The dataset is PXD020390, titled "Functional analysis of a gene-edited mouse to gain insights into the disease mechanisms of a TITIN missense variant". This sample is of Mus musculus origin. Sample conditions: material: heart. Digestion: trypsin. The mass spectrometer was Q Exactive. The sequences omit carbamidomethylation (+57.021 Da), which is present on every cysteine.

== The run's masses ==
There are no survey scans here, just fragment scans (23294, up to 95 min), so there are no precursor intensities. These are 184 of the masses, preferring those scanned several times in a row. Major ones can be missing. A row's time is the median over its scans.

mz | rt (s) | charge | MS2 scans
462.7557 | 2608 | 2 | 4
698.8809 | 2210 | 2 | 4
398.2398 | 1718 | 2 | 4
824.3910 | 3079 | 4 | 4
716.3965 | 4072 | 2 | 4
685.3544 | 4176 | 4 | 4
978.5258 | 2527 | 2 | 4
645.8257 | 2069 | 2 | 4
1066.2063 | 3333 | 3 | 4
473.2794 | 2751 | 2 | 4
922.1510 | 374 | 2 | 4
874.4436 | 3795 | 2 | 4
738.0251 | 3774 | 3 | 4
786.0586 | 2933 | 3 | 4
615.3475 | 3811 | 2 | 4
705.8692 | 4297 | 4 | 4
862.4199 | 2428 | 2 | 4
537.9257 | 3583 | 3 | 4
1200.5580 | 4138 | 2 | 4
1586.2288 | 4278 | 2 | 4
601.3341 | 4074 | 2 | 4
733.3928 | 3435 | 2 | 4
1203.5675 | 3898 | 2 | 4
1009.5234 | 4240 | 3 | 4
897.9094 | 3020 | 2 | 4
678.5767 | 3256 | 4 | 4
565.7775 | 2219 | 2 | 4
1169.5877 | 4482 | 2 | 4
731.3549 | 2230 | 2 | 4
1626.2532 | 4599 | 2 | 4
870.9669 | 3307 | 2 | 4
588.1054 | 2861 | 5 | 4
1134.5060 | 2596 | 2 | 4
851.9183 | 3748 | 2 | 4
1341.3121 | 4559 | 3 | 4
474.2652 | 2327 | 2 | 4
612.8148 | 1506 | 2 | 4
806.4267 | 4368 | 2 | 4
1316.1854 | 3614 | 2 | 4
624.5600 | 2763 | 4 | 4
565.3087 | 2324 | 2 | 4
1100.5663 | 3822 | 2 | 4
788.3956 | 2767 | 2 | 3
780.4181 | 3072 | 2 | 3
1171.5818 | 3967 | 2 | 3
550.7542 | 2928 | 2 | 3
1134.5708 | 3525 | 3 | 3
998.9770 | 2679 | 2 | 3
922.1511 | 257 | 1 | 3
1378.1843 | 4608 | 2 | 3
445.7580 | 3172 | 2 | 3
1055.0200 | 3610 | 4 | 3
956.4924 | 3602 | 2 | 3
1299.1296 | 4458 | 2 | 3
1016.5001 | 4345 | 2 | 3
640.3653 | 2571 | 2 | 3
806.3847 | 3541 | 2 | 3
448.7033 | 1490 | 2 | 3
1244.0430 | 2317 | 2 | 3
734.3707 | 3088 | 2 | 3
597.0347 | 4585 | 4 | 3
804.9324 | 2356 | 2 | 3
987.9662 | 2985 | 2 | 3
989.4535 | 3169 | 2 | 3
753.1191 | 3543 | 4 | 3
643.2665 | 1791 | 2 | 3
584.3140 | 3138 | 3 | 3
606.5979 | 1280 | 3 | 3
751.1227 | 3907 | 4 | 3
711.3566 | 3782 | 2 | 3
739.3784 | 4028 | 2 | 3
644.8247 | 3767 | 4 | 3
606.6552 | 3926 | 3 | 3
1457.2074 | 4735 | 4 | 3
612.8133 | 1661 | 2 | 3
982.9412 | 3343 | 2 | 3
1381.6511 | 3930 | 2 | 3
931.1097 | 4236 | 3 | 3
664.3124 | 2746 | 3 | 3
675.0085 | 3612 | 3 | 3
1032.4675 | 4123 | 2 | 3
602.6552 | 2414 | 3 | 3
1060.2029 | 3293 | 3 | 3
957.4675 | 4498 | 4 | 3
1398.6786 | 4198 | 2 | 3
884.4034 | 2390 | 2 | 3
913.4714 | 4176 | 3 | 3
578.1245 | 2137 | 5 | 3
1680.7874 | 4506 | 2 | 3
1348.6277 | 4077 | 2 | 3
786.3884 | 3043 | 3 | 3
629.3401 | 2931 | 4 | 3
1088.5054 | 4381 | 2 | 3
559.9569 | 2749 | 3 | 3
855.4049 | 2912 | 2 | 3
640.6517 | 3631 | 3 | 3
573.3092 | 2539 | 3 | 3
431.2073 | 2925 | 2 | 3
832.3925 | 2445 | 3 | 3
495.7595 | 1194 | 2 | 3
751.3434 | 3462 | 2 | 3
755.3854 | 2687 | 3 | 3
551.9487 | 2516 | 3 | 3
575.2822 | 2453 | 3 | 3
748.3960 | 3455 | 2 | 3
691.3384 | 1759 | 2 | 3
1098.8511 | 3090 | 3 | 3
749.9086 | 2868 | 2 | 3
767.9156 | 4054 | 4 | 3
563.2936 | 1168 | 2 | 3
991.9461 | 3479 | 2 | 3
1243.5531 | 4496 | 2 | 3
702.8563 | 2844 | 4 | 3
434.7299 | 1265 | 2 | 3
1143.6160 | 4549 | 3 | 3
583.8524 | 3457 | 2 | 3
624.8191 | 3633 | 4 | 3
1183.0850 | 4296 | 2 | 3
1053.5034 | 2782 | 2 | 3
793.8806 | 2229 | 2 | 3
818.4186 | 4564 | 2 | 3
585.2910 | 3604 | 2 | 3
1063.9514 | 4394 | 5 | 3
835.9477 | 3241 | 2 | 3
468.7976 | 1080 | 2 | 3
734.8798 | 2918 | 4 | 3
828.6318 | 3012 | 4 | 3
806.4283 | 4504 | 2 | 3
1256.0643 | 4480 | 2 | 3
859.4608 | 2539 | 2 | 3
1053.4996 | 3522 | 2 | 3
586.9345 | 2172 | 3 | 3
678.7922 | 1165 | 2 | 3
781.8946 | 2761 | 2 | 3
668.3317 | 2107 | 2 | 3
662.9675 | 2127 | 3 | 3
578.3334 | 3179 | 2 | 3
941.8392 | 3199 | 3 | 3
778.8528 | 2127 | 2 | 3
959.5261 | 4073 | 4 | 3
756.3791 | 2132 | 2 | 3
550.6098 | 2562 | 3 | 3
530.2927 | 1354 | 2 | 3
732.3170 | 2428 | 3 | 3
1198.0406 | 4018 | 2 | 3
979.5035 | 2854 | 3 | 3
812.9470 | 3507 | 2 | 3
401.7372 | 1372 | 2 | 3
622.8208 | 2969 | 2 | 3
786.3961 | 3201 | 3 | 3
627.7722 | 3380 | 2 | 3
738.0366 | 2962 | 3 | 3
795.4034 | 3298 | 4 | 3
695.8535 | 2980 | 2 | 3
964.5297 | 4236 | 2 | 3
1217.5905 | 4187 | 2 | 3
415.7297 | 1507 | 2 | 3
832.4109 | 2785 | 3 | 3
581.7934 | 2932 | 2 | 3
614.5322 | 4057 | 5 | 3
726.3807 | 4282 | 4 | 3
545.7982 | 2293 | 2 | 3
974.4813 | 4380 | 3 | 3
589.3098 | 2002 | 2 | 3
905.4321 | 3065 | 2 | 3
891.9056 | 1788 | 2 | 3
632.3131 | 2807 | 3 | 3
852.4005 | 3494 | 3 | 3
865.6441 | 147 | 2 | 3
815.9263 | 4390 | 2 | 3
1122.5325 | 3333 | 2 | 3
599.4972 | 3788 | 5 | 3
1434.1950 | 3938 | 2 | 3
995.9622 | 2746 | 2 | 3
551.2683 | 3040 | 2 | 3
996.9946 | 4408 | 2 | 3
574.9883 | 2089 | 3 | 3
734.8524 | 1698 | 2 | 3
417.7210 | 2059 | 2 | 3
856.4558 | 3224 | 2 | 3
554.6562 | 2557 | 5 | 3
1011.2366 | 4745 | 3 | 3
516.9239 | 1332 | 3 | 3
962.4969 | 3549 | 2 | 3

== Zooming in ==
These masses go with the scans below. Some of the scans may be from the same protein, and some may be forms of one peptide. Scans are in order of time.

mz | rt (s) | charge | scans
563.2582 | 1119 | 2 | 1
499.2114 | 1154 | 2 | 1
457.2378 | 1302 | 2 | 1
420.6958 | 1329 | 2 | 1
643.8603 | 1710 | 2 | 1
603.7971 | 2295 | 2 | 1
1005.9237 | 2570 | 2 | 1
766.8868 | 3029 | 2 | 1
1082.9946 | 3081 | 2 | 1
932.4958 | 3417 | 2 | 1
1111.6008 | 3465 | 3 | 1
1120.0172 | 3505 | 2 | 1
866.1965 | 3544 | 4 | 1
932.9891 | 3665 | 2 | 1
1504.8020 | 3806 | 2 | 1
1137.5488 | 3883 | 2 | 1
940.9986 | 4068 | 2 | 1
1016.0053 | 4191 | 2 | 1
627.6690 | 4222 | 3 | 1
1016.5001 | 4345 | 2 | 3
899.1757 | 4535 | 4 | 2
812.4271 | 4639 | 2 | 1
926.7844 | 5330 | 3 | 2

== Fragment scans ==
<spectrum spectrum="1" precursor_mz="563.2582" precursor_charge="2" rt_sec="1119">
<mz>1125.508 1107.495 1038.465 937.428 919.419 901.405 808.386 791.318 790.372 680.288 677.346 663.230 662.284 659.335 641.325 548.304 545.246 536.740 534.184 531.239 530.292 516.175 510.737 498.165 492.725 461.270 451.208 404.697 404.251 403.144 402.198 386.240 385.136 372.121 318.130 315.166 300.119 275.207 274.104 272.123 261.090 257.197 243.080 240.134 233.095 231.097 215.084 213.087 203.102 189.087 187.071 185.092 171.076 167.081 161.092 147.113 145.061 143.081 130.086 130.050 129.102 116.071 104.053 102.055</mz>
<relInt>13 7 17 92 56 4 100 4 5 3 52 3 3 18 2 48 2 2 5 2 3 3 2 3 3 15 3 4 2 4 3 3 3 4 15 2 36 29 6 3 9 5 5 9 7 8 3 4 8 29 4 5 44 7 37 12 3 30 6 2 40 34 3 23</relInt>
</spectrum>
Peak identities: 102.055 is imm E, 104.053 is imm M, 129.102 is y1-18, 130.086 is y1-17, 145.061 is int. SG, 147.113 is y1, 161.092 is a2, 171.076 is b2-18, 187.071 is int. GE, 189.087 is b2, 203.102 is int. TE-28, 213.087 is int. TE-18, 231.097 is int. TE, 233.095 is int. EM-28, 243.080 is int. EM-18, 257.197 is y2-18, 261.090 is int. EM, 274.104 is int. ESG, 275.207 is y2, 300.119 is b3-18, 315.166 is int. GEK, 318.130 is b3, 386.240 is y3-18, 402.198 is int. SGEK, 403.144 is int. ESGE, 404.251 is y3, 404.697 is y7^2+, 461.270 is y4, 510.737 is y9-18^2+, 530.292 is y5-18, 548.304 is y5, 659.335 is y6-18, 677.346 is y6, 790.372 is y7-18, 808.386 is y7, 919.419 is y8-18, 937.428 is y8, 1125.508 is prec
Best hit: STEMESGEKK, 99%

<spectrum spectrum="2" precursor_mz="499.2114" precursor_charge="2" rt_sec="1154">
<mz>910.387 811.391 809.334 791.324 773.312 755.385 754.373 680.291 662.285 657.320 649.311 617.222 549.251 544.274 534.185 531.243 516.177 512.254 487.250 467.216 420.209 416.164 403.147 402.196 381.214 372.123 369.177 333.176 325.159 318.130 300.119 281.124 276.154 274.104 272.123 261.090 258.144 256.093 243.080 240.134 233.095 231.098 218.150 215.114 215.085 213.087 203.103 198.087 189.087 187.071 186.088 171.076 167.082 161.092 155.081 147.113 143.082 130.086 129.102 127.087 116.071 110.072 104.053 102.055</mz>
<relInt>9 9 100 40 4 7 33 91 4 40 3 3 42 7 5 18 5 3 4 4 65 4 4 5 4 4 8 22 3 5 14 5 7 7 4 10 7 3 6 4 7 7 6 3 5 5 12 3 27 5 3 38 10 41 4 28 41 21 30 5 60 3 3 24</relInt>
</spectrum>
Against scan 1, this peptide measures about 128.09 Da lighter. Recurring here: that scan's b2, b3 and y1. Shifted by that mass: scan 1's y3 to 276.154 (y2 here), y4 to 333.176 (y3 here), y5 to 420.209 (y4 here), y6 to 549.251 (y5 here), y7 to 680.291 (y6 here).
Peak identities: 102.055 is imm E, 104.053 is imm M, 129.102 is y1-18, 130.086 is y1-17, 147.113 is y1, 161.092 is a2, 171.076 is b2-18, 187.071 is int. GE, 189.087 is b2, 203.103 is int. TE-28, 213.087 is int. TE-18, 231.098 is int. TE, 233.095 is int. EM-28, 243.080 is int. EM-18, 256.093 is int. ESG-18, 258.144 is y2-18, 261.090 is int. EM, 274.104 is int. ESG, 276.154 is y2, 300.119 is b3-18, 318.130 is b3, 333.176 is y3, 402.196 is y4-18, 403.147 is int. ESGE, 420.209 is y4, 531.243 is y5-18, 549.251 is y5, 662.285 is y6-18, 680.291 is y6, 791.324 is y7-18, 809.334 is y7, 910.387 is y8
Best hit: STEMESGEK, 99%

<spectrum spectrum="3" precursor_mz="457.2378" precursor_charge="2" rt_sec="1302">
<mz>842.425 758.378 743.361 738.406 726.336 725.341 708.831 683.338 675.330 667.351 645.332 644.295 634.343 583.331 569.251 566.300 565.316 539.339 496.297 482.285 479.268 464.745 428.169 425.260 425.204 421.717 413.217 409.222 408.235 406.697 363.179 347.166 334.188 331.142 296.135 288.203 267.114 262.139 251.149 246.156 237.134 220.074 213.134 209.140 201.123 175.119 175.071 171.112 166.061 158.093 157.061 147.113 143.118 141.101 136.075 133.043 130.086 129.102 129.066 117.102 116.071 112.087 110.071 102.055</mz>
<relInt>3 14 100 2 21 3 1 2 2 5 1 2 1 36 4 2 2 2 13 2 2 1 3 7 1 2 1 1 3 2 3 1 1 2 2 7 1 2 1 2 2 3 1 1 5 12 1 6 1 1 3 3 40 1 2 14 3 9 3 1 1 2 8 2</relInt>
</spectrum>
Peak identities: 110.071 is imm H, 112.087 is imm R-17, 133.043 is imm C(cam), 143.118 is a2, 158.093 is y1-17, 171.112 is b2, 175.119 is y1, 251.149 is int. HL, 288.203 is y2, 296.135 is int. SAH, 331.142 is b3, 363.179 is y6-18^2+, 408.235 is y3-17, 421.717 is y7^2+, 425.260 is y3, 479.268 is y4-17, 496.297 is y4, 565.316 is y5-18, 566.300 is y5-17, 583.331 is y5, 725.341 is y6-18, 726.336 is y6-17, 743.361 is y6, 842.425 is y7
Best hit: AVCSAHLR, 99%

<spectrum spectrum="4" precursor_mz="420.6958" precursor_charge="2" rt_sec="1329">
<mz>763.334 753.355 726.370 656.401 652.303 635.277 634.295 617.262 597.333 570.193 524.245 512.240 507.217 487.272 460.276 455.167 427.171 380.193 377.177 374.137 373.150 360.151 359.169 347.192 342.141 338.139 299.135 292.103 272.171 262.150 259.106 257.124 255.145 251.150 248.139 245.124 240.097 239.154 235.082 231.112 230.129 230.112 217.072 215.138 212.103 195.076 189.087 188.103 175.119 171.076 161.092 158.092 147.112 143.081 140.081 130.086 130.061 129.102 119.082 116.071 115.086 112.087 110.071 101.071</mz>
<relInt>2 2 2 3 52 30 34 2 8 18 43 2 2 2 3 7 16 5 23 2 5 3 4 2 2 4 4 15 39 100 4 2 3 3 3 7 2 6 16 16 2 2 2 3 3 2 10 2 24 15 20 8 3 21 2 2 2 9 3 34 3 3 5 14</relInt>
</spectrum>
Peak identities: 101.071 is imm Q, 112.087 is imm R-17, 158.092 is y1-17, 161.092 is a2, 171.076 is b2-18, 175.119 is y1, 189.087 is b2, 212.103 is int. TQ-18, 230.112 is int. TQ, 245.124 is y2-17, 262.150 is y2, 299.135 is b3-18, 359.169 is y3-18, 360.151 is y3-17, 377.177 is y3, 507.217 is y4-17, 524.245 is y4, 634.295 is y5-18, 635.277 is y5-17, 652.303 is y5, 753.355 is y6
Best hit: STQFDSR, 99%

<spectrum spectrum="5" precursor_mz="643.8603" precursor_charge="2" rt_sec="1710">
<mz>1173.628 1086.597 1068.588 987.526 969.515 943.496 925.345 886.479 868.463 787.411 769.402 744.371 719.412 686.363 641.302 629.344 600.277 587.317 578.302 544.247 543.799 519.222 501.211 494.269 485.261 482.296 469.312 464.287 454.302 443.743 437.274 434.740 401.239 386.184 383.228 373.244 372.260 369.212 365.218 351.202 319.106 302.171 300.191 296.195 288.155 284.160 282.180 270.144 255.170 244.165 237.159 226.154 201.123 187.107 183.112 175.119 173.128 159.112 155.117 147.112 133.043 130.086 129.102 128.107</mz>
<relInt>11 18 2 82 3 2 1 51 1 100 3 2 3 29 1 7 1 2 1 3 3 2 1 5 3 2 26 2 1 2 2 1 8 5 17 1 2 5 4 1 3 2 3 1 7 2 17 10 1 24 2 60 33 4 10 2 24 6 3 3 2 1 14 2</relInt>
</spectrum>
Peak identities: 129.102 is y1-18, 130.086 is y1-17, 133.043 is imm C(cam), 147.112 is y1, 159.112 is int. SV-28, 173.128 is a2, 183.112 is b2-18, 187.107 is int. SV, 201.123 is b2, 226.154 is y2-18, 244.165 is y2, 270.144 is int. SVT-18, 282.180 is b3-18, 284.160 is int. TVT-18, 288.155 is int. SVT, 300.191 is b3, 302.171 is int. TVT, 319.106 is int. TGC, 372.260 is y3, 373.244 is a4, 383.228 is b4-18, 386.184 is int. CPK, 401.239 is b4, 434.740 is y8-18^2+, 443.743 is y8^2+, 469.312 is y4, 482.296 is b5-18, 485.261 is y9-18^2+, 494.269 is y9^2+, 543.799 is y10^2+, 587.317 is y11^2+, 629.344 is y5, 686.363 is y6, 769.402 is y7-18, 787.411 is y7, 868.463 is y8-18, 886.479 is y8, 969.515 is y9-18, 987.526 is y9, 1068.588 is y10-18, 1086.597 is y10, 1173.628 is y11
Best hit: LSVTVTGCPKPK, 99%

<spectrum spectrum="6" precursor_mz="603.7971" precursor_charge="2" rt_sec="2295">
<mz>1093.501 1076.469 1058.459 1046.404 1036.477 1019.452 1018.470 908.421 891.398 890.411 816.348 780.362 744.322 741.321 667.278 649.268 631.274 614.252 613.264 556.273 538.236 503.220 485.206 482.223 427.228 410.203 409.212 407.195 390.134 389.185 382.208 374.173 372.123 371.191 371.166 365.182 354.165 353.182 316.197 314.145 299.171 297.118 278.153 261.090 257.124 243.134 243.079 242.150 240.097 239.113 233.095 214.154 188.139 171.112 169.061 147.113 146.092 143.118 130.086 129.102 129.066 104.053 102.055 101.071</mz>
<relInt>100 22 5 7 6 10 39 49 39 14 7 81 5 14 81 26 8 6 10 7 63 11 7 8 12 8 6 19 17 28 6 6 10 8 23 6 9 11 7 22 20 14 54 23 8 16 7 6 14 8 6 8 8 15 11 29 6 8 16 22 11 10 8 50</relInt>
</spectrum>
Peak identities: 101.071 is imm Q, 102.055 is imm E, 104.053 is imm M, 129.102 is y1-18, 130.086 is y1-17, 143.118 is a2, 147.113 is y1, 171.112 is b2, 214.154 is int. QI-28, 233.095 is int. EM-28, 242.150 is int. QI, 243.079 is int. EM-18, 243.134 is int. IE, 257.124 is int. QQ, 261.090 is int. EM, 278.153 is y2, 299.171 is b3, 314.145 is int. GQQ, 353.182 is int. QIE-18, 371.191 is int. QIE, 372.123 is int. EME-18, 374.173 is int. IEM, 389.185 is y3-18, 390.134 is int. EME, 407.195 is y3, 410.203 is b4-17, 427.228 is b4, 503.220 is int. IEME, 538.236 is y4, 649.268 is y5-18, 667.278 is y5, 780.362 is y6, 890.411 is y7-18, 891.398 is y7-17, 908.421 is y7, 1018.470 is y8-18, 1019.452 is y8-17, 1036.477 is y8, 1076.469 is y9-17, 1093.501 is y9
Best hit: IGQQIEMEMK, 99%

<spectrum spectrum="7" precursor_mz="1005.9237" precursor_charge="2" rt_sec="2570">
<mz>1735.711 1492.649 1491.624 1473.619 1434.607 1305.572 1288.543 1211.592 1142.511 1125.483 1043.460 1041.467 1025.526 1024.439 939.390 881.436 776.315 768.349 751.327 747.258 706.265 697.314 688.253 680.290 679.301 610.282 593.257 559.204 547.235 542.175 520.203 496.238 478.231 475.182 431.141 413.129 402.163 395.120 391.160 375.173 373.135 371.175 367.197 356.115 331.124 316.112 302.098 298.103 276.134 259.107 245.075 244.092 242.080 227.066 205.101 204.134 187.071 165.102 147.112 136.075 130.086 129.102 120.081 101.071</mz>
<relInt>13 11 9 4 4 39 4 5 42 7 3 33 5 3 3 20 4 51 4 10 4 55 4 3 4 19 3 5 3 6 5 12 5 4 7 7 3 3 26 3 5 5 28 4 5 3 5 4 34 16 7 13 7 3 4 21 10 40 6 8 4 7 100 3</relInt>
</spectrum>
Peak identities: 101.071 is imm Q, 120.081 is imm F, 129.102 is y1-18, 130.086 is y1-17, 136.075 is imm Y, 147.112 is y1, 187.071 is int. EG, 204.134 is y2, 227.066 is int. DE-18, 244.092 is int. QD, 245.075 is int. DE, 259.107 is b2-17, 276.134 is b2, 298.103 is int. EGE-18, 302.098 is int. DEG, 316.112 is int. EGE, 331.124 is int. SNE, 367.197 is y3, 373.135 is int. QDE, 391.160 is b3, 402.163 is int. ASNE, 431.141 is int. DEGE, 478.231 is y4-18, 496.238 is y4, 520.203 is b4, 593.257 is y5-17, 610.282 is y5, 679.301 is y6-18, 680.290 is y6-17, 688.253 is b6-18, 697.314 is y6, 706.265 is b6, 751.327 is y7-17, 768.349 is y7, 881.436 is y8, 1024.439 is y9-17, 1041.467 is y9, 1125.483 is y10-17, 1142.511 is y10, 1288.543 is y11-17, 1305.572 is y11, 1434.607 is y12, 1473.619 is y13-18, 1491.624 is y13, 1735.711 is y15
Best hit: FQDEGEYTCLASNEYGK, 99%

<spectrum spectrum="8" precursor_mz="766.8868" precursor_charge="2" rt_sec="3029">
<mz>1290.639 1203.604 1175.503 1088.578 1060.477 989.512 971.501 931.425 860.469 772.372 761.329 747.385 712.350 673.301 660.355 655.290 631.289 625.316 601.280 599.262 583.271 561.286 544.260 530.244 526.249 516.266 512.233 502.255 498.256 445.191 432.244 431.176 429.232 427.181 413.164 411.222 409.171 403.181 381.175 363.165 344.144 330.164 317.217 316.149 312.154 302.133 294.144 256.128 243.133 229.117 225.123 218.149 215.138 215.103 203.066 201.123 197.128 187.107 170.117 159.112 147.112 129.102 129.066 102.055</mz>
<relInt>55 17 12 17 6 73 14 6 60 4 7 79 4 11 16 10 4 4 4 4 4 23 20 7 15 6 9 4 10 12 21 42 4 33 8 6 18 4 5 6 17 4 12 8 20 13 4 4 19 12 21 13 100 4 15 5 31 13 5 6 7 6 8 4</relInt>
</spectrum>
Peak identities: 102.055 is a1, 129.102 is y1-18, 147.112 is y1, 201.123 is y2-17, 203.066 is int. SD, 215.103 is int. DV, 215.138 is a2, 218.149 is y2, 225.123 is b2-18, 229.117 is int. VE, 243.133 is b2, 302.133 is int. SDV, 312.154 is b3-18, 316.149 is int. ISD, 317.217 is y3, 330.164 is b3, 344.144 is int. DVE, 427.181 is b4-18, 429.232 is int. VEIS, 431.176 is int. SDVE, 432.244 is y4, 445.191 is b4, 516.266 is a5, 526.249 is b5-18, 544.260 is b5, 561.286 is y5, 655.290 is b6-18, 660.355 is y6, 673.301 is b6, 747.385 is y7, 860.469 is y8, 971.501 is y9-18, 989.512 is y9, 1088.578 is y10, 1203.604 is y11, 1290.639 is y12
Best hit: EISDVEISVEDVAK, 99%
Another precursor seems to contribute: VSGLDEGLMYEYR, charge 2, m/z 766.36; its peaks: 187.107 is b2, 601.280 is b6, 761.329 is y5, 931.425 is y7, 1060.477 is y8, 1175.503 is y9

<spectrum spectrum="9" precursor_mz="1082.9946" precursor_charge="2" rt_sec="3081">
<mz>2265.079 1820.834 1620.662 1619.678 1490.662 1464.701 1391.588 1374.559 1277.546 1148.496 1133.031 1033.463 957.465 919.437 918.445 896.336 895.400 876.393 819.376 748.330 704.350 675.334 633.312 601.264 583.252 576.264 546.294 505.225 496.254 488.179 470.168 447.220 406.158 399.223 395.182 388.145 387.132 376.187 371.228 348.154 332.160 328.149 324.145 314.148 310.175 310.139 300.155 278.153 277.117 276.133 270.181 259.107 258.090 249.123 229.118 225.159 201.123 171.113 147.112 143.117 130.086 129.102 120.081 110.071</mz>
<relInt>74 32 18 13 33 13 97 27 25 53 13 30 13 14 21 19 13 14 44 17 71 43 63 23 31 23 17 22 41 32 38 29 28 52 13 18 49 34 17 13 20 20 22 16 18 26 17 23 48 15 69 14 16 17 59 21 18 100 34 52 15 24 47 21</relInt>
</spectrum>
Peak identities: 110.071 is imm H, 120.081 is imm F, 129.102 is y1-18, 130.086 is y1-17, 143.117 is a2, 147.112 is y1, 171.113 is b2, 201.123 is int. VE-28, 229.118 is int. VE, 249.123 is int. EF-28, 259.107 is int. EF-18, 270.181 is b3, 277.117 is int. EF, 310.175 is y2, 324.145 is int. HW, 371.228 is a4, 376.187 is int. VEF, 395.182 is int. AHW, 399.223 is b4, 406.158 is int. EFE, 496.254 is y3, 505.225 is int. VEFE, 546.294 is b5, 633.312 is y4, 675.334 is b6, 704.350 is y5, 819.376 is y6, 918.445 is y7, 1033.463 is y8, 1148.496 is y9, 1277.546 is y10, 1374.559 is y11-17, 1391.588 is y11, 1490.662 is y12
Best hit: AVVEFEVNEDDVDAHWYK, 99%

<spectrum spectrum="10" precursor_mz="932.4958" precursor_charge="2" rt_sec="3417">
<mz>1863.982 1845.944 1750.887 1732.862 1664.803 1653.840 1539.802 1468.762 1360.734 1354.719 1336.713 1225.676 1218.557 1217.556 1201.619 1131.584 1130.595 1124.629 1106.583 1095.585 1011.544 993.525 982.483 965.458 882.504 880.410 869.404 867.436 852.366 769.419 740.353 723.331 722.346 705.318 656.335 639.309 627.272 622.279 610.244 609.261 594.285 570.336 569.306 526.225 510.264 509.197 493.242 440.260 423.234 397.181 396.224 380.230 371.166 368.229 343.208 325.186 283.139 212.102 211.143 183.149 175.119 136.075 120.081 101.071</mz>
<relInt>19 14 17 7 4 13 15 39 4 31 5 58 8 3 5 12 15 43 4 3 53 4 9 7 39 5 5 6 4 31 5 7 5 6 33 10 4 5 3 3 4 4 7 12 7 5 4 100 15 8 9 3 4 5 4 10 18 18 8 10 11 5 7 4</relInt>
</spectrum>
Peak identities: 175.119 is y1, 183.149 is a2, 211.143 is b2, 212.102 is int. PN, 283.139 is int. PNA, 325.186 is b3, 343.208 is y3, 368.229 is a4, 396.224 is b4, 397.181 is int. PNAN, 423.234 is y4-17, 440.260 is y4, 493.242 is b5-17, 510.264 is b5, 526.225 is int. PNANE, 569.306 is y5, 622.279 is b6-17, 627.272 is int. PNANET, 639.309 is b6, 656.335 is y6, 722.346 is b7-18, 723.331 is b7-17, 740.353 is b7, 769.419 is y7, 867.436 is y16-17^2+, 882.504 is y8, 965.458 is b9-17, 982.483 is b9, 993.525 is y9-18, 1011.544 is y9, 1124.629 is y10, 1225.676 is y11, 1336.713 is y12-18, 1354.719 is y12, 1468.762 is y13, 1539.802 is y14, 1653.840 is y15, 1750.887 is y16, 1863.982 is prec
Best hit: LPNANETLELLSEPPAR, 99%

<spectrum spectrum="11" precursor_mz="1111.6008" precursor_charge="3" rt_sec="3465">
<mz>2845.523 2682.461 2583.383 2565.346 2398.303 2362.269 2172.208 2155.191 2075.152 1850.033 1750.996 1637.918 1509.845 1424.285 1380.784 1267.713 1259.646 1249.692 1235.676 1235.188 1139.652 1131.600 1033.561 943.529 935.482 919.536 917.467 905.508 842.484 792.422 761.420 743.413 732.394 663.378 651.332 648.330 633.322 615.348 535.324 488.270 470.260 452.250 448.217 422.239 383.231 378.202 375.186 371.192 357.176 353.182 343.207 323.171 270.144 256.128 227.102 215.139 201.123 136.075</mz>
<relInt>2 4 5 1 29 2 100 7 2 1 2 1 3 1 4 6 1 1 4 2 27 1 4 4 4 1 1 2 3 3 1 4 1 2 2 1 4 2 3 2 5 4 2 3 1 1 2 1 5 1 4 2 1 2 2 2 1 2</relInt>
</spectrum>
Peak identities: 136.075 is imm Y, 201.123 is int. VT, 215.139 is int. TL, 227.102 is int. PE, 256.128 is b3-18, 323.171 is int. PPQ, 343.207 is y3, 353.182 is int. LQE-18, 357.176 is b4-18, 371.192 is int. LQE, 375.186 is b4, 378.202 is int. TLY, 422.239 is int. PPQV, 448.217 is int. YVNA, 470.260 is b5-18, 488.270 is b5, 535.324 is int. PPQVL, 615.348 is y6, 633.322 is b6-18, 648.330 is int. PEPPQV, 651.332 is b6, 663.378 is int. PPQVLQ, 732.394 is b7-18, 743.413 is y7, 842.484 is y8, 917.467 is b9-18, 935.482 is b9, 943.529 is y9, 1139.652 is y11, 1235.188 is y23^2+, 1249.692 is y12-18, 1267.713 is y12, 1380.784 is y13, 1509.845 is y14, 1750.996 is y16, 1850.033 is y17, 2075.152 is y19, 2155.191 is y20-17, 2172.208 is y20, 2398.303 is y22, 2565.346 is y24-18, 2583.383 is y24, 2682.461 is y25, 2845.523 is y26
Best hit: SSVTLYVNAPEPPQVLQELQPVTVQSGKPAR, 99%

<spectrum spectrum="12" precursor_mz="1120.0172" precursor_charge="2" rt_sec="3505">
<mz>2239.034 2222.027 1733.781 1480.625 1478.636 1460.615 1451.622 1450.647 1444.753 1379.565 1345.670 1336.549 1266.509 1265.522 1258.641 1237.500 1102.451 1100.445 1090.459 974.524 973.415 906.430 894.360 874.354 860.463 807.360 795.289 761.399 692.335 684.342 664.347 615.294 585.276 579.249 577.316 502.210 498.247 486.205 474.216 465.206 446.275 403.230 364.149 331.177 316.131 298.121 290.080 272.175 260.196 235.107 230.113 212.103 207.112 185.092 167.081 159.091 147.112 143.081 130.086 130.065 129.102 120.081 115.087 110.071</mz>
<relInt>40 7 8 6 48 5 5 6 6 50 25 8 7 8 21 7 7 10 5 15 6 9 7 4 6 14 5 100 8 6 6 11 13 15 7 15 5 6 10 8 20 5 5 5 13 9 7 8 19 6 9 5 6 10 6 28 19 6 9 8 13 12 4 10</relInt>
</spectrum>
Peak identities: 110.071 is imm H, 115.087 is a2, 120.081 is imm F, 129.102 is y1-18, 130.086 is y1-17, 143.081 is b2, 147.112 is y1, 159.091 is imm W, 167.081 is int. PS-18, 185.092 is int. PS, 207.112 is int. SF-28, 212.103 is b3-18, 230.113 is b3, 235.107 is int. SF, 260.196 is y2, 290.080 is int. EC, 298.121 is int. PSM-18, 316.131 is int. PSM, 364.149 is int. SFE, 446.275 is y3, 486.205 is int. SHFN, 498.247 is int. HFNV, 502.210 is int. PSMW, 577.316 is y4, 615.294 is int. PSMWL, 664.347 is y5, 761.399 is y6, 795.289 is b7, 860.463 is y7, 894.360 is b8, 1100.445 is b10-18, 1258.641 is y10, 1265.522 is b11, 1345.670 is y11, 1379.565 is b12, 1450.647 is a13, 1460.615 is b13-18, 1478.636 is b13, 2239.034 is prec
Best hit: AASFECEVSHFNVPSMWLK, 99%

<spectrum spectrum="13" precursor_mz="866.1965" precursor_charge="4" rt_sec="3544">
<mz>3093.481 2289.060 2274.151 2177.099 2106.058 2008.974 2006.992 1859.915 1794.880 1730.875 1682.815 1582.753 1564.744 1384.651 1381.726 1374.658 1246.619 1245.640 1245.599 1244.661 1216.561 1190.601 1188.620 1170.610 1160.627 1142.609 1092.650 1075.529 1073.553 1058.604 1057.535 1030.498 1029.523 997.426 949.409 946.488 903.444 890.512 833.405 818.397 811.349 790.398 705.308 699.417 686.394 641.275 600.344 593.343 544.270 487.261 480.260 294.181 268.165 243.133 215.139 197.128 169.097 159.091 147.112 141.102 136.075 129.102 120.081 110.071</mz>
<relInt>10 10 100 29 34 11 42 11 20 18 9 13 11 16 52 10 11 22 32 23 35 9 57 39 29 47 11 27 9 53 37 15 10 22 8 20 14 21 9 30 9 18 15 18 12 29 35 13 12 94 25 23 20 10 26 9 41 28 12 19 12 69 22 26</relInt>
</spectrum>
Peak identities: 110.071 is imm H, 120.081 is imm F, 129.102 is y1-18, 136.075 is imm Y, 141.102 is int. PA-28, 147.112 is y1, 159.091 is imm W, 169.097 is int. PA, 197.128 is int. PV, 215.139 is a2, 243.133 is b2, 268.165 is int. PGI, 294.181 is y2, 480.260 is y3, 593.343 is y4, 686.394 is b6-18, 890.512 is y7, 903.444 is b8-18, 1057.535 is b10-18, 1058.604 is y9, 1075.529 is b10, 1160.627 is a11, 1170.610 is b11-18, 1188.620 is b11, 1244.661 is y11, 1381.726 is y12, 1730.875 is y15, 1859.915 is y16, 2006.992 is y17, 2106.058 is y18, 2177.099 is y19, 2274.151 is y20
Best hit: ELKPVHCGPGIPAVFEYSVHGEPAPTVLWFK, 99%

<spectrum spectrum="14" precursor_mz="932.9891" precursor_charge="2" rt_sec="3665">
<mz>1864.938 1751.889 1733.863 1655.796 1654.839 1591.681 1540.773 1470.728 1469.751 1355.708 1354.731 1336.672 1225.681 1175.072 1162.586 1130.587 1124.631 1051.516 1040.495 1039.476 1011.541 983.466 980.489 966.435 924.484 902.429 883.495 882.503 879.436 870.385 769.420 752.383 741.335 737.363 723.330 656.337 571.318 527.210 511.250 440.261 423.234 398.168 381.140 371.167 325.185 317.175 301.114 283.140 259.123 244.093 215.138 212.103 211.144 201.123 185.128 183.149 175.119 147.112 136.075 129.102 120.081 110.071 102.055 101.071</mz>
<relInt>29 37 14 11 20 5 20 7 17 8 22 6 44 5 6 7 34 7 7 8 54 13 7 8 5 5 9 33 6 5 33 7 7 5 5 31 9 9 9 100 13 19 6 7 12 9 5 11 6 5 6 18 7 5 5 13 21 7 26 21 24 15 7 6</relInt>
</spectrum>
Against scan 10, this peptide measures about 0.99 Da heavier. The peaks in common include that scan's y4, y6, y7, y8, y9, y10, y11 and y12. Moved by the same mass: that scan's b5 to 511.250, b7 to 741.335, b9 to 983.466, y13 to 1469.751, y14 to 1540.773.
Peak identities: 102.055 is imm E, 175.119 is y1, 183.149 is a2, 201.123 is int. LS, 211.144 is b2, 212.103 is int. PN, 215.138 is int. TL, 283.140 is int. PNA, 301.114 is int. NAN[Deamidated], 325.185 is b3, 398.168 is int. PNAN[Deamidated], 423.234 is y4-17, 440.261 is y4, 511.250 is b5, 527.210 is int. PNAN[Deamidated]E, 656.337 is y6, 723.330 is b7-18, 741.335 is b7, 752.383 is y7-17, 769.420 is y7, 882.503 is y8, 924.484 is prec-17^2+, 966.435 is b9-17, 983.466 is b9, 1011.541 is y9, 1124.631 is y10, 1225.681 is y11, 1354.731 is y12, 1469.751 is y13, 1540.773 is y14, 1654.839 is y15, 1733.863 is y16-18, 1751.889 is y16
Best hit: LPNAN[Deamidated]ETLELLSEPPAR, 99%

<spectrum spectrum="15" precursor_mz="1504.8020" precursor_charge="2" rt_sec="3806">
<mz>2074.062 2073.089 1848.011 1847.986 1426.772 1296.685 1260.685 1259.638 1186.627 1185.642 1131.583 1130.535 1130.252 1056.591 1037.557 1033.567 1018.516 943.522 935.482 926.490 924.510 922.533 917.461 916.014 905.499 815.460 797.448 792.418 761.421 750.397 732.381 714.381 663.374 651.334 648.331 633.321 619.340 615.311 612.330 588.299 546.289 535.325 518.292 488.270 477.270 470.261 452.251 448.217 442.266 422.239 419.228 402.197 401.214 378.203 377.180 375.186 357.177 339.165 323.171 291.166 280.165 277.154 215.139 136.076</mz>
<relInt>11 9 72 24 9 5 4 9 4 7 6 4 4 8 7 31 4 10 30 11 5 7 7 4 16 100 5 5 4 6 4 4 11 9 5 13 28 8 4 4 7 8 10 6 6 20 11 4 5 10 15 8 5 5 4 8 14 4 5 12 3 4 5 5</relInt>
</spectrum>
Against scan 11, this peptide measures about 324.19 Da lighter. Shared peaks include that scan's b4, b5, b6 and b9. Moved by the same mass: that scan's y7 to 419.228 (y4 here), y8 to 518.292 (y5 here), y9 to 619.340 (y6 here), y11 to 815.460 (y8 here), y12 to 943.522 (y9 here).
Peak identities: 136.076 is imm Y, 215.139 is int. TL, 277.154 is int. LY, 291.166 is y3, 323.171 is int. PPQ, 357.177 is b4-18, 375.186 is b4, 377.180 is int. YVN, 378.203 is int. TLY, 401.214 is y4-18, 402.197 is y4-17, 419.228 is y4, 422.239 is int. PPQV, 448.217 is int. YVNA, 470.261 is b5-18, 477.270 is int. VTLY, 488.270 is b5, 518.292 is y5, 535.325 is int. PPQVL, 612.330 is int. PVTVQS, 619.340 is y6, 633.321 is b6-18, 648.331 is int. PEPPQV, 651.334 is b6, 732.381 is b7-18, 750.397 is b7, 797.448 is y8-18, 815.460 is y8, 917.461 is b9-18, 924.510 is y17^2+, 926.490 is y9-17, 935.482 is b9, 943.522 is y9, 1037.557 is y19^2+, 1056.591 is y10, 1185.642 is y11, 1296.685 is y12-17, 1426.772 is y13, 1848.011 is y17
Best hit: SSVTLYVNAPEPPQVLQELQPVTVQSGK, 99%

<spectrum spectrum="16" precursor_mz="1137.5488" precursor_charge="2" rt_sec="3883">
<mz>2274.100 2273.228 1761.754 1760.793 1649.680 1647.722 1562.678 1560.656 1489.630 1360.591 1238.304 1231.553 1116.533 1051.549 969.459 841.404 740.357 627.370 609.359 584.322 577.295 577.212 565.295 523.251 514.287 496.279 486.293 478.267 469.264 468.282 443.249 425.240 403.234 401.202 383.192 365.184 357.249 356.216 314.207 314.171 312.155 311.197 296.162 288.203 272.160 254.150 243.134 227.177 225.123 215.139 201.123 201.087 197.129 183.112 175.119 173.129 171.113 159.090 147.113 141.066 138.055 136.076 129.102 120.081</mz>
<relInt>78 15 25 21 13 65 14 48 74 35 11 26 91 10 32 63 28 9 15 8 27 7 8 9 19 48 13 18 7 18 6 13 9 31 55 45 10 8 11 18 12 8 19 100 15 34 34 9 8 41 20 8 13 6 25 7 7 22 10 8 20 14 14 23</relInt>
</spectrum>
Peak identities: 120.081 is imm F, 136.076 is imm Y, 173.129 is int. SL-28, 175.119 is y1, 183.112 is int. SL-18, 201.087 is int. AE, 201.123 is int. SL, 215.139 is a2, 225.123 is b2-18, 227.177 is int. LL, 243.134 is b2, 254.150 is int. IAS-18, 272.160 is int. IAS, 288.203 is y2, 296.162 is b3-18, 314.171 is b3, 314.207 is int. SLL, 383.192 is b4-18, 401.202 is b4, 403.234 is y3, 486.293 is a5, 496.279 is b5-18, 514.287 is b5, 577.295 is y5, 609.359 is b6-18, 627.370 is b6, 740.357 is y6, 841.404 is y7, 969.459 is y8, 1116.533 is y9, 1231.553 is y10, 1360.591 is y11, 1489.630 is y12, 1647.722 is y14, 1760.793 is y15
Best hit: EIASLLSAEEDFQTYSSDLR, 90%

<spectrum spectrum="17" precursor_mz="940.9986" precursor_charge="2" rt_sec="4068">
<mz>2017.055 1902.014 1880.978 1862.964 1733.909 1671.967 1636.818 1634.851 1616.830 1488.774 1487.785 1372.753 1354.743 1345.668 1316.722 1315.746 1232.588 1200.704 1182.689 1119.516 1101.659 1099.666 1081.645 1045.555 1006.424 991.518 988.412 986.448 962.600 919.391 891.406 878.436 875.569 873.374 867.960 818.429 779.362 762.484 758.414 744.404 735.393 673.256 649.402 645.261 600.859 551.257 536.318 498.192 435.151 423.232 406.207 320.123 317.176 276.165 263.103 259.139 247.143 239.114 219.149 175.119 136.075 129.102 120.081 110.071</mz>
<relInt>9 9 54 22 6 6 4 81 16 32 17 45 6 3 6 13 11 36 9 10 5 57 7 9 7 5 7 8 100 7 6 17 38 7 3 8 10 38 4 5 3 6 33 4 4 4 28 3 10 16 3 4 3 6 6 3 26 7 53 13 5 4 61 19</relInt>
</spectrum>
Peak identities: 110.071 is imm H, 120.081 is imm F, 175.119 is y1, 219.149 is a2, 239.114 is int. TH, 247.143 is b2, 259.139 is y2-17, 263.103 is int. FD, 276.165 is y2, 320.123 is int. FDG, 406.207 is y3-17, 423.232 is y3, 435.151 is int. FDGD, 536.318 is y4, 551.257 is b10-18^2+, 600.859 is y10^2+, 649.402 is y5, 735.393 is y13-18^2+, 762.484 is y6, 875.569 is y7, 919.391 is b8, 962.600 is y8, 988.412 is b9-18, 1006.424 is b9, 1081.645 is y9-18, 1099.666 is y9, 1119.516 is b10, 1182.689 is y10-18, 1200.704 is y10, 1232.588 is b11, 1315.746 is y11, 1345.668 is b12, 1354.743 is y12-18, 1372.753 is y12, 1487.785 is y13, 1616.830 is y14-18, 1634.851 is y14, 1733.909 is y15, 1880.978 is prec
Best hit: FVFDGDTHSLIILFTR, 99%

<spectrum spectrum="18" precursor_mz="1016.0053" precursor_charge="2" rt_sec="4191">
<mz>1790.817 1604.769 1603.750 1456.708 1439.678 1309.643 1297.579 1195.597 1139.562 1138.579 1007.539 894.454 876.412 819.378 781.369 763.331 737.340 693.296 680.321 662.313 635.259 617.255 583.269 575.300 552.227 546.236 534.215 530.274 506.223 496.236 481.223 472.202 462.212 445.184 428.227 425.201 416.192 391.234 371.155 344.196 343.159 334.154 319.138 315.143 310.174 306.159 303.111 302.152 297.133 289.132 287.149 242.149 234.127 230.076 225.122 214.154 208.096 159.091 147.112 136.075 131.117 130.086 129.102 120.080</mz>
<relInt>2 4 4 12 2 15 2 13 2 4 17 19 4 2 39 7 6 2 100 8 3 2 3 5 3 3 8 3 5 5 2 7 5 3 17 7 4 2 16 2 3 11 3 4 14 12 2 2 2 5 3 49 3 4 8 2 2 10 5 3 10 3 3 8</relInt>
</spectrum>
Peak identities: 120.080 is imm F, 129.102 is y1-18, 130.086 is y1-17, 136.075 is imm Y, 147.112 is y1, 159.091 is imm W, 214.154 is a2, 225.122 is b2-17, 242.149 is b2, 287.149 is int. QW-28, 302.152 is int. GML, 303.111 is int. NGM, 306.159 is int. WF-28, 310.174 is y2, 315.143 is int. QW, 319.138 is int. FNG, 334.154 is int. WF, 371.155 is int. PSAD, 416.192 is int. NGML, 425.201 is y3, 428.227 is b3, 462.212 is int. QWF, 481.223 is int. WFF, 496.236 is y4, 534.215 is int. PSADY, 575.300 is b4, 583.269 is y5, 662.313 is y6-18, 680.321 is y6, 781.369 is y7, 819.378 is b6-17, 894.454 is y8, 1007.539 is y9, 1138.579 is y10, 1195.597 is y11, 1309.643 is y12, 1439.678 is y13-17, 1456.708 is y13
Best hit: IQWFFNGMLLTPSADYK, 99%

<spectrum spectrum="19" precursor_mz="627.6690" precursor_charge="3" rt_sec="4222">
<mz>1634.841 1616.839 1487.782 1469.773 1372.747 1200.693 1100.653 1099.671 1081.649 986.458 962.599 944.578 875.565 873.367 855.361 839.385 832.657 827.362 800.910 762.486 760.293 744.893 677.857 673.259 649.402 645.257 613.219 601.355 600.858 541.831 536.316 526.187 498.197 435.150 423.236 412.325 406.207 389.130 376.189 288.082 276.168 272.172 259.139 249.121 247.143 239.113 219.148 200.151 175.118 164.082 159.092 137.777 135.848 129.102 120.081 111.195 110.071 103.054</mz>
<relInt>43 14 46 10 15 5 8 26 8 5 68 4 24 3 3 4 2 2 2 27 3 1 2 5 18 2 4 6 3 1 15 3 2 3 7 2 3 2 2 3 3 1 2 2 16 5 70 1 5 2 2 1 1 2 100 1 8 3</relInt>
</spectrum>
Same neutral mass as scan 17, in a different charge state, but 3 min later. Recurring here: scan 17's y7, y8, y9, y10, y10^2+, y12, y13 and y14.
Peak identities: 110.071 is imm H, 120.081 is imm F, 175.118 is y1, 219.148 is a2, 239.113 is int. TH, 247.143 is b2, 249.121 is int. FT, 259.139 is y2-17, 276.168 is y2, 288.082 is int. DGD, 389.130 is int. DGDT, 406.207 is y3-17, 423.236 is y3, 435.150 is int. FDGD, 536.316 is y4, 600.858 is y10^2+, 649.402 is y5, 762.486 is y6, 875.565 is y7, 944.578 is y8-18, 962.599 is y8, 1081.649 is y9-18, 1099.671 is y9, 1200.693 is y10, 1372.747 is y12, 1469.773 is y13-18, 1487.782 is y13, 1616.839 is y14-18, 1634.841 is y14
Best hit: FVFDGDTHSLIILFTR, 99%

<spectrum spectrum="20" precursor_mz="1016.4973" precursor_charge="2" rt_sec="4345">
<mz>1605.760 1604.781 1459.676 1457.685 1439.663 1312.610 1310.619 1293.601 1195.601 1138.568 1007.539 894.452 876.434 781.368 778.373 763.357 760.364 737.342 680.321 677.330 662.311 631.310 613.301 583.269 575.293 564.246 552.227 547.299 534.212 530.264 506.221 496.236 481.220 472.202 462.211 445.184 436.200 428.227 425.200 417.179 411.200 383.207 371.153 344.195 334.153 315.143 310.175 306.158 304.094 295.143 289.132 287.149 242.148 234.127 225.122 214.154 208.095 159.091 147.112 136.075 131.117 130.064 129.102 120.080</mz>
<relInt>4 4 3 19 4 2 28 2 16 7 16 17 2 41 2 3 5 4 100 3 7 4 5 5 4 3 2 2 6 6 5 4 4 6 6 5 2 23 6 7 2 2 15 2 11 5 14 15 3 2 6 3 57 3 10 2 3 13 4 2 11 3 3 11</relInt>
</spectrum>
Relative to scan 18, this peptide measures about 0.98 Da heavier. Shared peaks include that scan's y4, y5, y6, y7, y8, y9, y10 and y11. Shifted by that mass: that scan's y12 to 1310.619, y13 to 1457.685.
Peak identities: 120.080 is imm F, 129.102 is y1-18, 136.075 is imm Y, 147.112 is y1, 159.091 is imm W, 214.154 is a2, 225.122 is b2-17, 242.148 is b2, 287.149 is int. QW-28, 295.143 is int. FF, 304.094 is int. N[Deamidated]GM, 306.158 is int. WF-28, 310.175 is y2, 315.143 is int. QW, 334.153 is int. WF, 371.153 is int. PSAD, 411.200 is b3-17, 417.179 is int. N[Deamidated]GML, 425.200 is y3, 428.227 is b3, 462.211 is int. QWF, 481.220 is int. WFF, 496.236 is y4, 547.299 is a4, 575.293 is b4, 583.269 is y5, 662.311 is y6-18, 680.321 is y6, 763.357 is y7-18, 781.368 is y7, 876.434 is y8-18, 894.452 is y8, 1007.539 is y9, 1138.568 is y10, 1195.601 is y11, 1293.601 is y12-17, 1310.619 is y12, 1457.685 is y13
Best hit: IQWFFN[Deamidated]GMLLTPSADYK, 99%

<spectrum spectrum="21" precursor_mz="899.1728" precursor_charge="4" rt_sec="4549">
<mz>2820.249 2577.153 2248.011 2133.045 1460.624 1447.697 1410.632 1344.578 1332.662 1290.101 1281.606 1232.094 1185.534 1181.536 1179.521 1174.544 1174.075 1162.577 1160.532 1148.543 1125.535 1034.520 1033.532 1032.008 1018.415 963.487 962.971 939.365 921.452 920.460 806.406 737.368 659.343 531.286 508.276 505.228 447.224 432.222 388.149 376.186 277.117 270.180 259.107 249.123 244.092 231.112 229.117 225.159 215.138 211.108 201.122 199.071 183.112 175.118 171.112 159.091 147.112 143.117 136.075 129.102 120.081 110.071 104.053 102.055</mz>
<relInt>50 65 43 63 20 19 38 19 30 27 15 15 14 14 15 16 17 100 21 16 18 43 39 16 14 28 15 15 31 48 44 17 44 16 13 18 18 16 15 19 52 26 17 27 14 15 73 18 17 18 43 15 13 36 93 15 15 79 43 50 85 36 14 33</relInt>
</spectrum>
Against scan 9, the neutral mass is about 1428.69 Da heavier. The peaks in common include that scan's b2 and b3. Moved by the same mass: scan 9's y5 to 2133.045 (y17 here), y9 to 2577.153 (y21 here), y11 to 2820.249 (y23 here).
Peak identities: 102.055 is imm E, 110.071 is imm H, 120.081 is imm F, 136.075 is imm Y, 143.117 is a2, 159.091 is imm W, 171.112 is b2, 175.118 is y1, 201.122 is int. VE-28, 211.108 is int. VE-18, 229.117 is int. VE, 244.092 is int. NE, 249.123 is int. EF-28, 259.107 is int. EF-18, 270.180 is b3, 277.117 is int. EF, 376.186 is int. VEF, 432.222 is y3, 505.228 is int. VEFE, 508.276 is y8-18^2+, 531.286 is y4, 659.343 is y5, 806.406 is y6, 920.460 is y7, 962.971 is y15^2+, 1033.532 is y8, 1162.577 is y9, 1174.075 is y19^2+, 1332.662 is y11, 1410.632 is y23^2+, 1447.697 is y12, 2133.045 is y17, 2577.153 is y21, 2820.249 is y23
Best hit: AVVEFEVNEDDVDAHWYKDGIEINFQVQER, 99%

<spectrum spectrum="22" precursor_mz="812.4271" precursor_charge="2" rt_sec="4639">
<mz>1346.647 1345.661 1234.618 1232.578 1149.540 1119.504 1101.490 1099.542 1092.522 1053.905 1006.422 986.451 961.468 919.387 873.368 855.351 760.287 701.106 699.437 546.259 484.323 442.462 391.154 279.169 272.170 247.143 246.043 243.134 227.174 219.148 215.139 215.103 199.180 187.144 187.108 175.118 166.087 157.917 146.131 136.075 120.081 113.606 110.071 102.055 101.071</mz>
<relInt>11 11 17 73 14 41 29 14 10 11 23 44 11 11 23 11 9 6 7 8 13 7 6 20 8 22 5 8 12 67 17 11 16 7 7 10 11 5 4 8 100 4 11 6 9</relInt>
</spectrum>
Compared with scan 17, this peptide measures about 257.14 Da lighter. Recurring here: scan 17's b2, b8, b9, b10, b11 and b12. Moved by the same mass: that scan's y3 to 166.087 (y1 here), y4 to 279.169 (y2 here).
Peak identities: 110.071 is imm H, 120.081 is imm F, 166.087 is y1, 199.180 is int. LI-28, 219.148 is a2, 227.174 is int. LI, 247.143 is b2, 279.169 is y2, 919.387 is b8, 1006.422 is b9, 1101.490 is b10-18, 1119.504 is b10, 1232.578 is b11, 1345.661 is b12
Best hit: FVFDGDTHSLIILF, 99%

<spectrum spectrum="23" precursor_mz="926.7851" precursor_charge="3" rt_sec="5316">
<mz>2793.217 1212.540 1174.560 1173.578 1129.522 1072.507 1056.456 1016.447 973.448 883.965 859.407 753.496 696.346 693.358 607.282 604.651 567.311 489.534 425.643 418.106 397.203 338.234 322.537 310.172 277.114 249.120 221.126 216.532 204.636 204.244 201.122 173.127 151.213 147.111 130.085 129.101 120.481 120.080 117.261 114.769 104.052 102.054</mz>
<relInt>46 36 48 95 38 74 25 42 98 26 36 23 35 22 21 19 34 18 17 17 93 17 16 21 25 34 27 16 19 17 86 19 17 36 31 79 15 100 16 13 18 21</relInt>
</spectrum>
Peak identities: 102.054 is imm E, 120.080 is imm F, 129.101 is y1-18, 130.085 is y1-17, 147.111 is y1, 201.122 is a2, 221.126 is int. TF-28, 249.120 is int. TF, 277.114 is int. FE, 310.172 is y2, 397.203 is y3, 567.311 is y5, 696.346 is y6, 859.407 is y7, 973.448 is y8, 1016.447 is b9, 1072.507 is y9, 1129.522 is b10, 1174.560 is y20-17^2+
Best hit: DINAEEKDTITFEVTVNYEGISYK, 90%

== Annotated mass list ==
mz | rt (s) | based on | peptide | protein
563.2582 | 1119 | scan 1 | STEMESGEKK | Ttn
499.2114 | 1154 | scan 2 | STEMESGEK | Ttn
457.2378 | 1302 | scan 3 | AVCSAHLR | Ttn
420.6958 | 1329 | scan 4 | STQFDSR | Ttn
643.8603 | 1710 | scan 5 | LSVTVTGCPKPK | Ttn
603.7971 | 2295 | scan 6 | IGQQIEMEMK | Ttn
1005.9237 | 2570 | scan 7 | FQDEGEYTCLASNEYGK | Ttn
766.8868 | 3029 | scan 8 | EISDVEISVEDVAK | Ttn
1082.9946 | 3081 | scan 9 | AVVEFEVNEDDVDAHWYK | Ttn
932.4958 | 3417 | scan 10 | LPNANETLELLSEPPAR | Ttn
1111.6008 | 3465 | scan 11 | SSVTLYVNAPEPPQVLQELQPVTVQSGKPAR | Ttn
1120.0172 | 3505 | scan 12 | AASFECEVSHFNVPSMWLK | Ttn
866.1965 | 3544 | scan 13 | ELKPVHCGPGIPAVFEYSVHGEPAPTVLWFK | Ttn
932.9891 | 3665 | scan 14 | LPNAN[Deamidated]ETLELLSEPPAR | Ttn
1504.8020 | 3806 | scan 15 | SSVTLYVNAPEPPQVLQELQPVTVQSGK | Ttn
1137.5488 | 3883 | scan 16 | EIASLLSAEEDFQTYSSDLR | Ttn
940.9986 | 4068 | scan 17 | FVFDGDTHSLIILFTR | Ttn
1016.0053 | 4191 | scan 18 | IQWFFNGMLLTPSADYK | Ttn
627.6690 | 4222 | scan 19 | FVFDGDTHSLIILFTR | Ttn
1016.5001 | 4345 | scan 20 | IQWFFN[Deamidated]GMLLTPSADYK | Ttn
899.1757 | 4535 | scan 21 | AVVEFEVNEDDVDAHWYKDGIEINFQVQER | Ttn
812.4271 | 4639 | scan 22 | FVFDGDTHSLIILF | Ttn
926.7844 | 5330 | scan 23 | DINAEEKDTITFEVTVNYEGISYK | Ttn

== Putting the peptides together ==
- Scans 1, 2, 3, 4, 5, 6, 7, 8, 9, 10, 11, 12, 13, 14, 15, 16, 17, 18, 19, 20, 21, 22 and 23: 20 peptides of Titin (Ttn, A2ASS6). These scans cover residues 2904-2922, 2983-3006, 3170-3199, 3233-3263, 3450-3503, 3514-3597, 3605-3614 and 3630-3660 of its 35213 residues.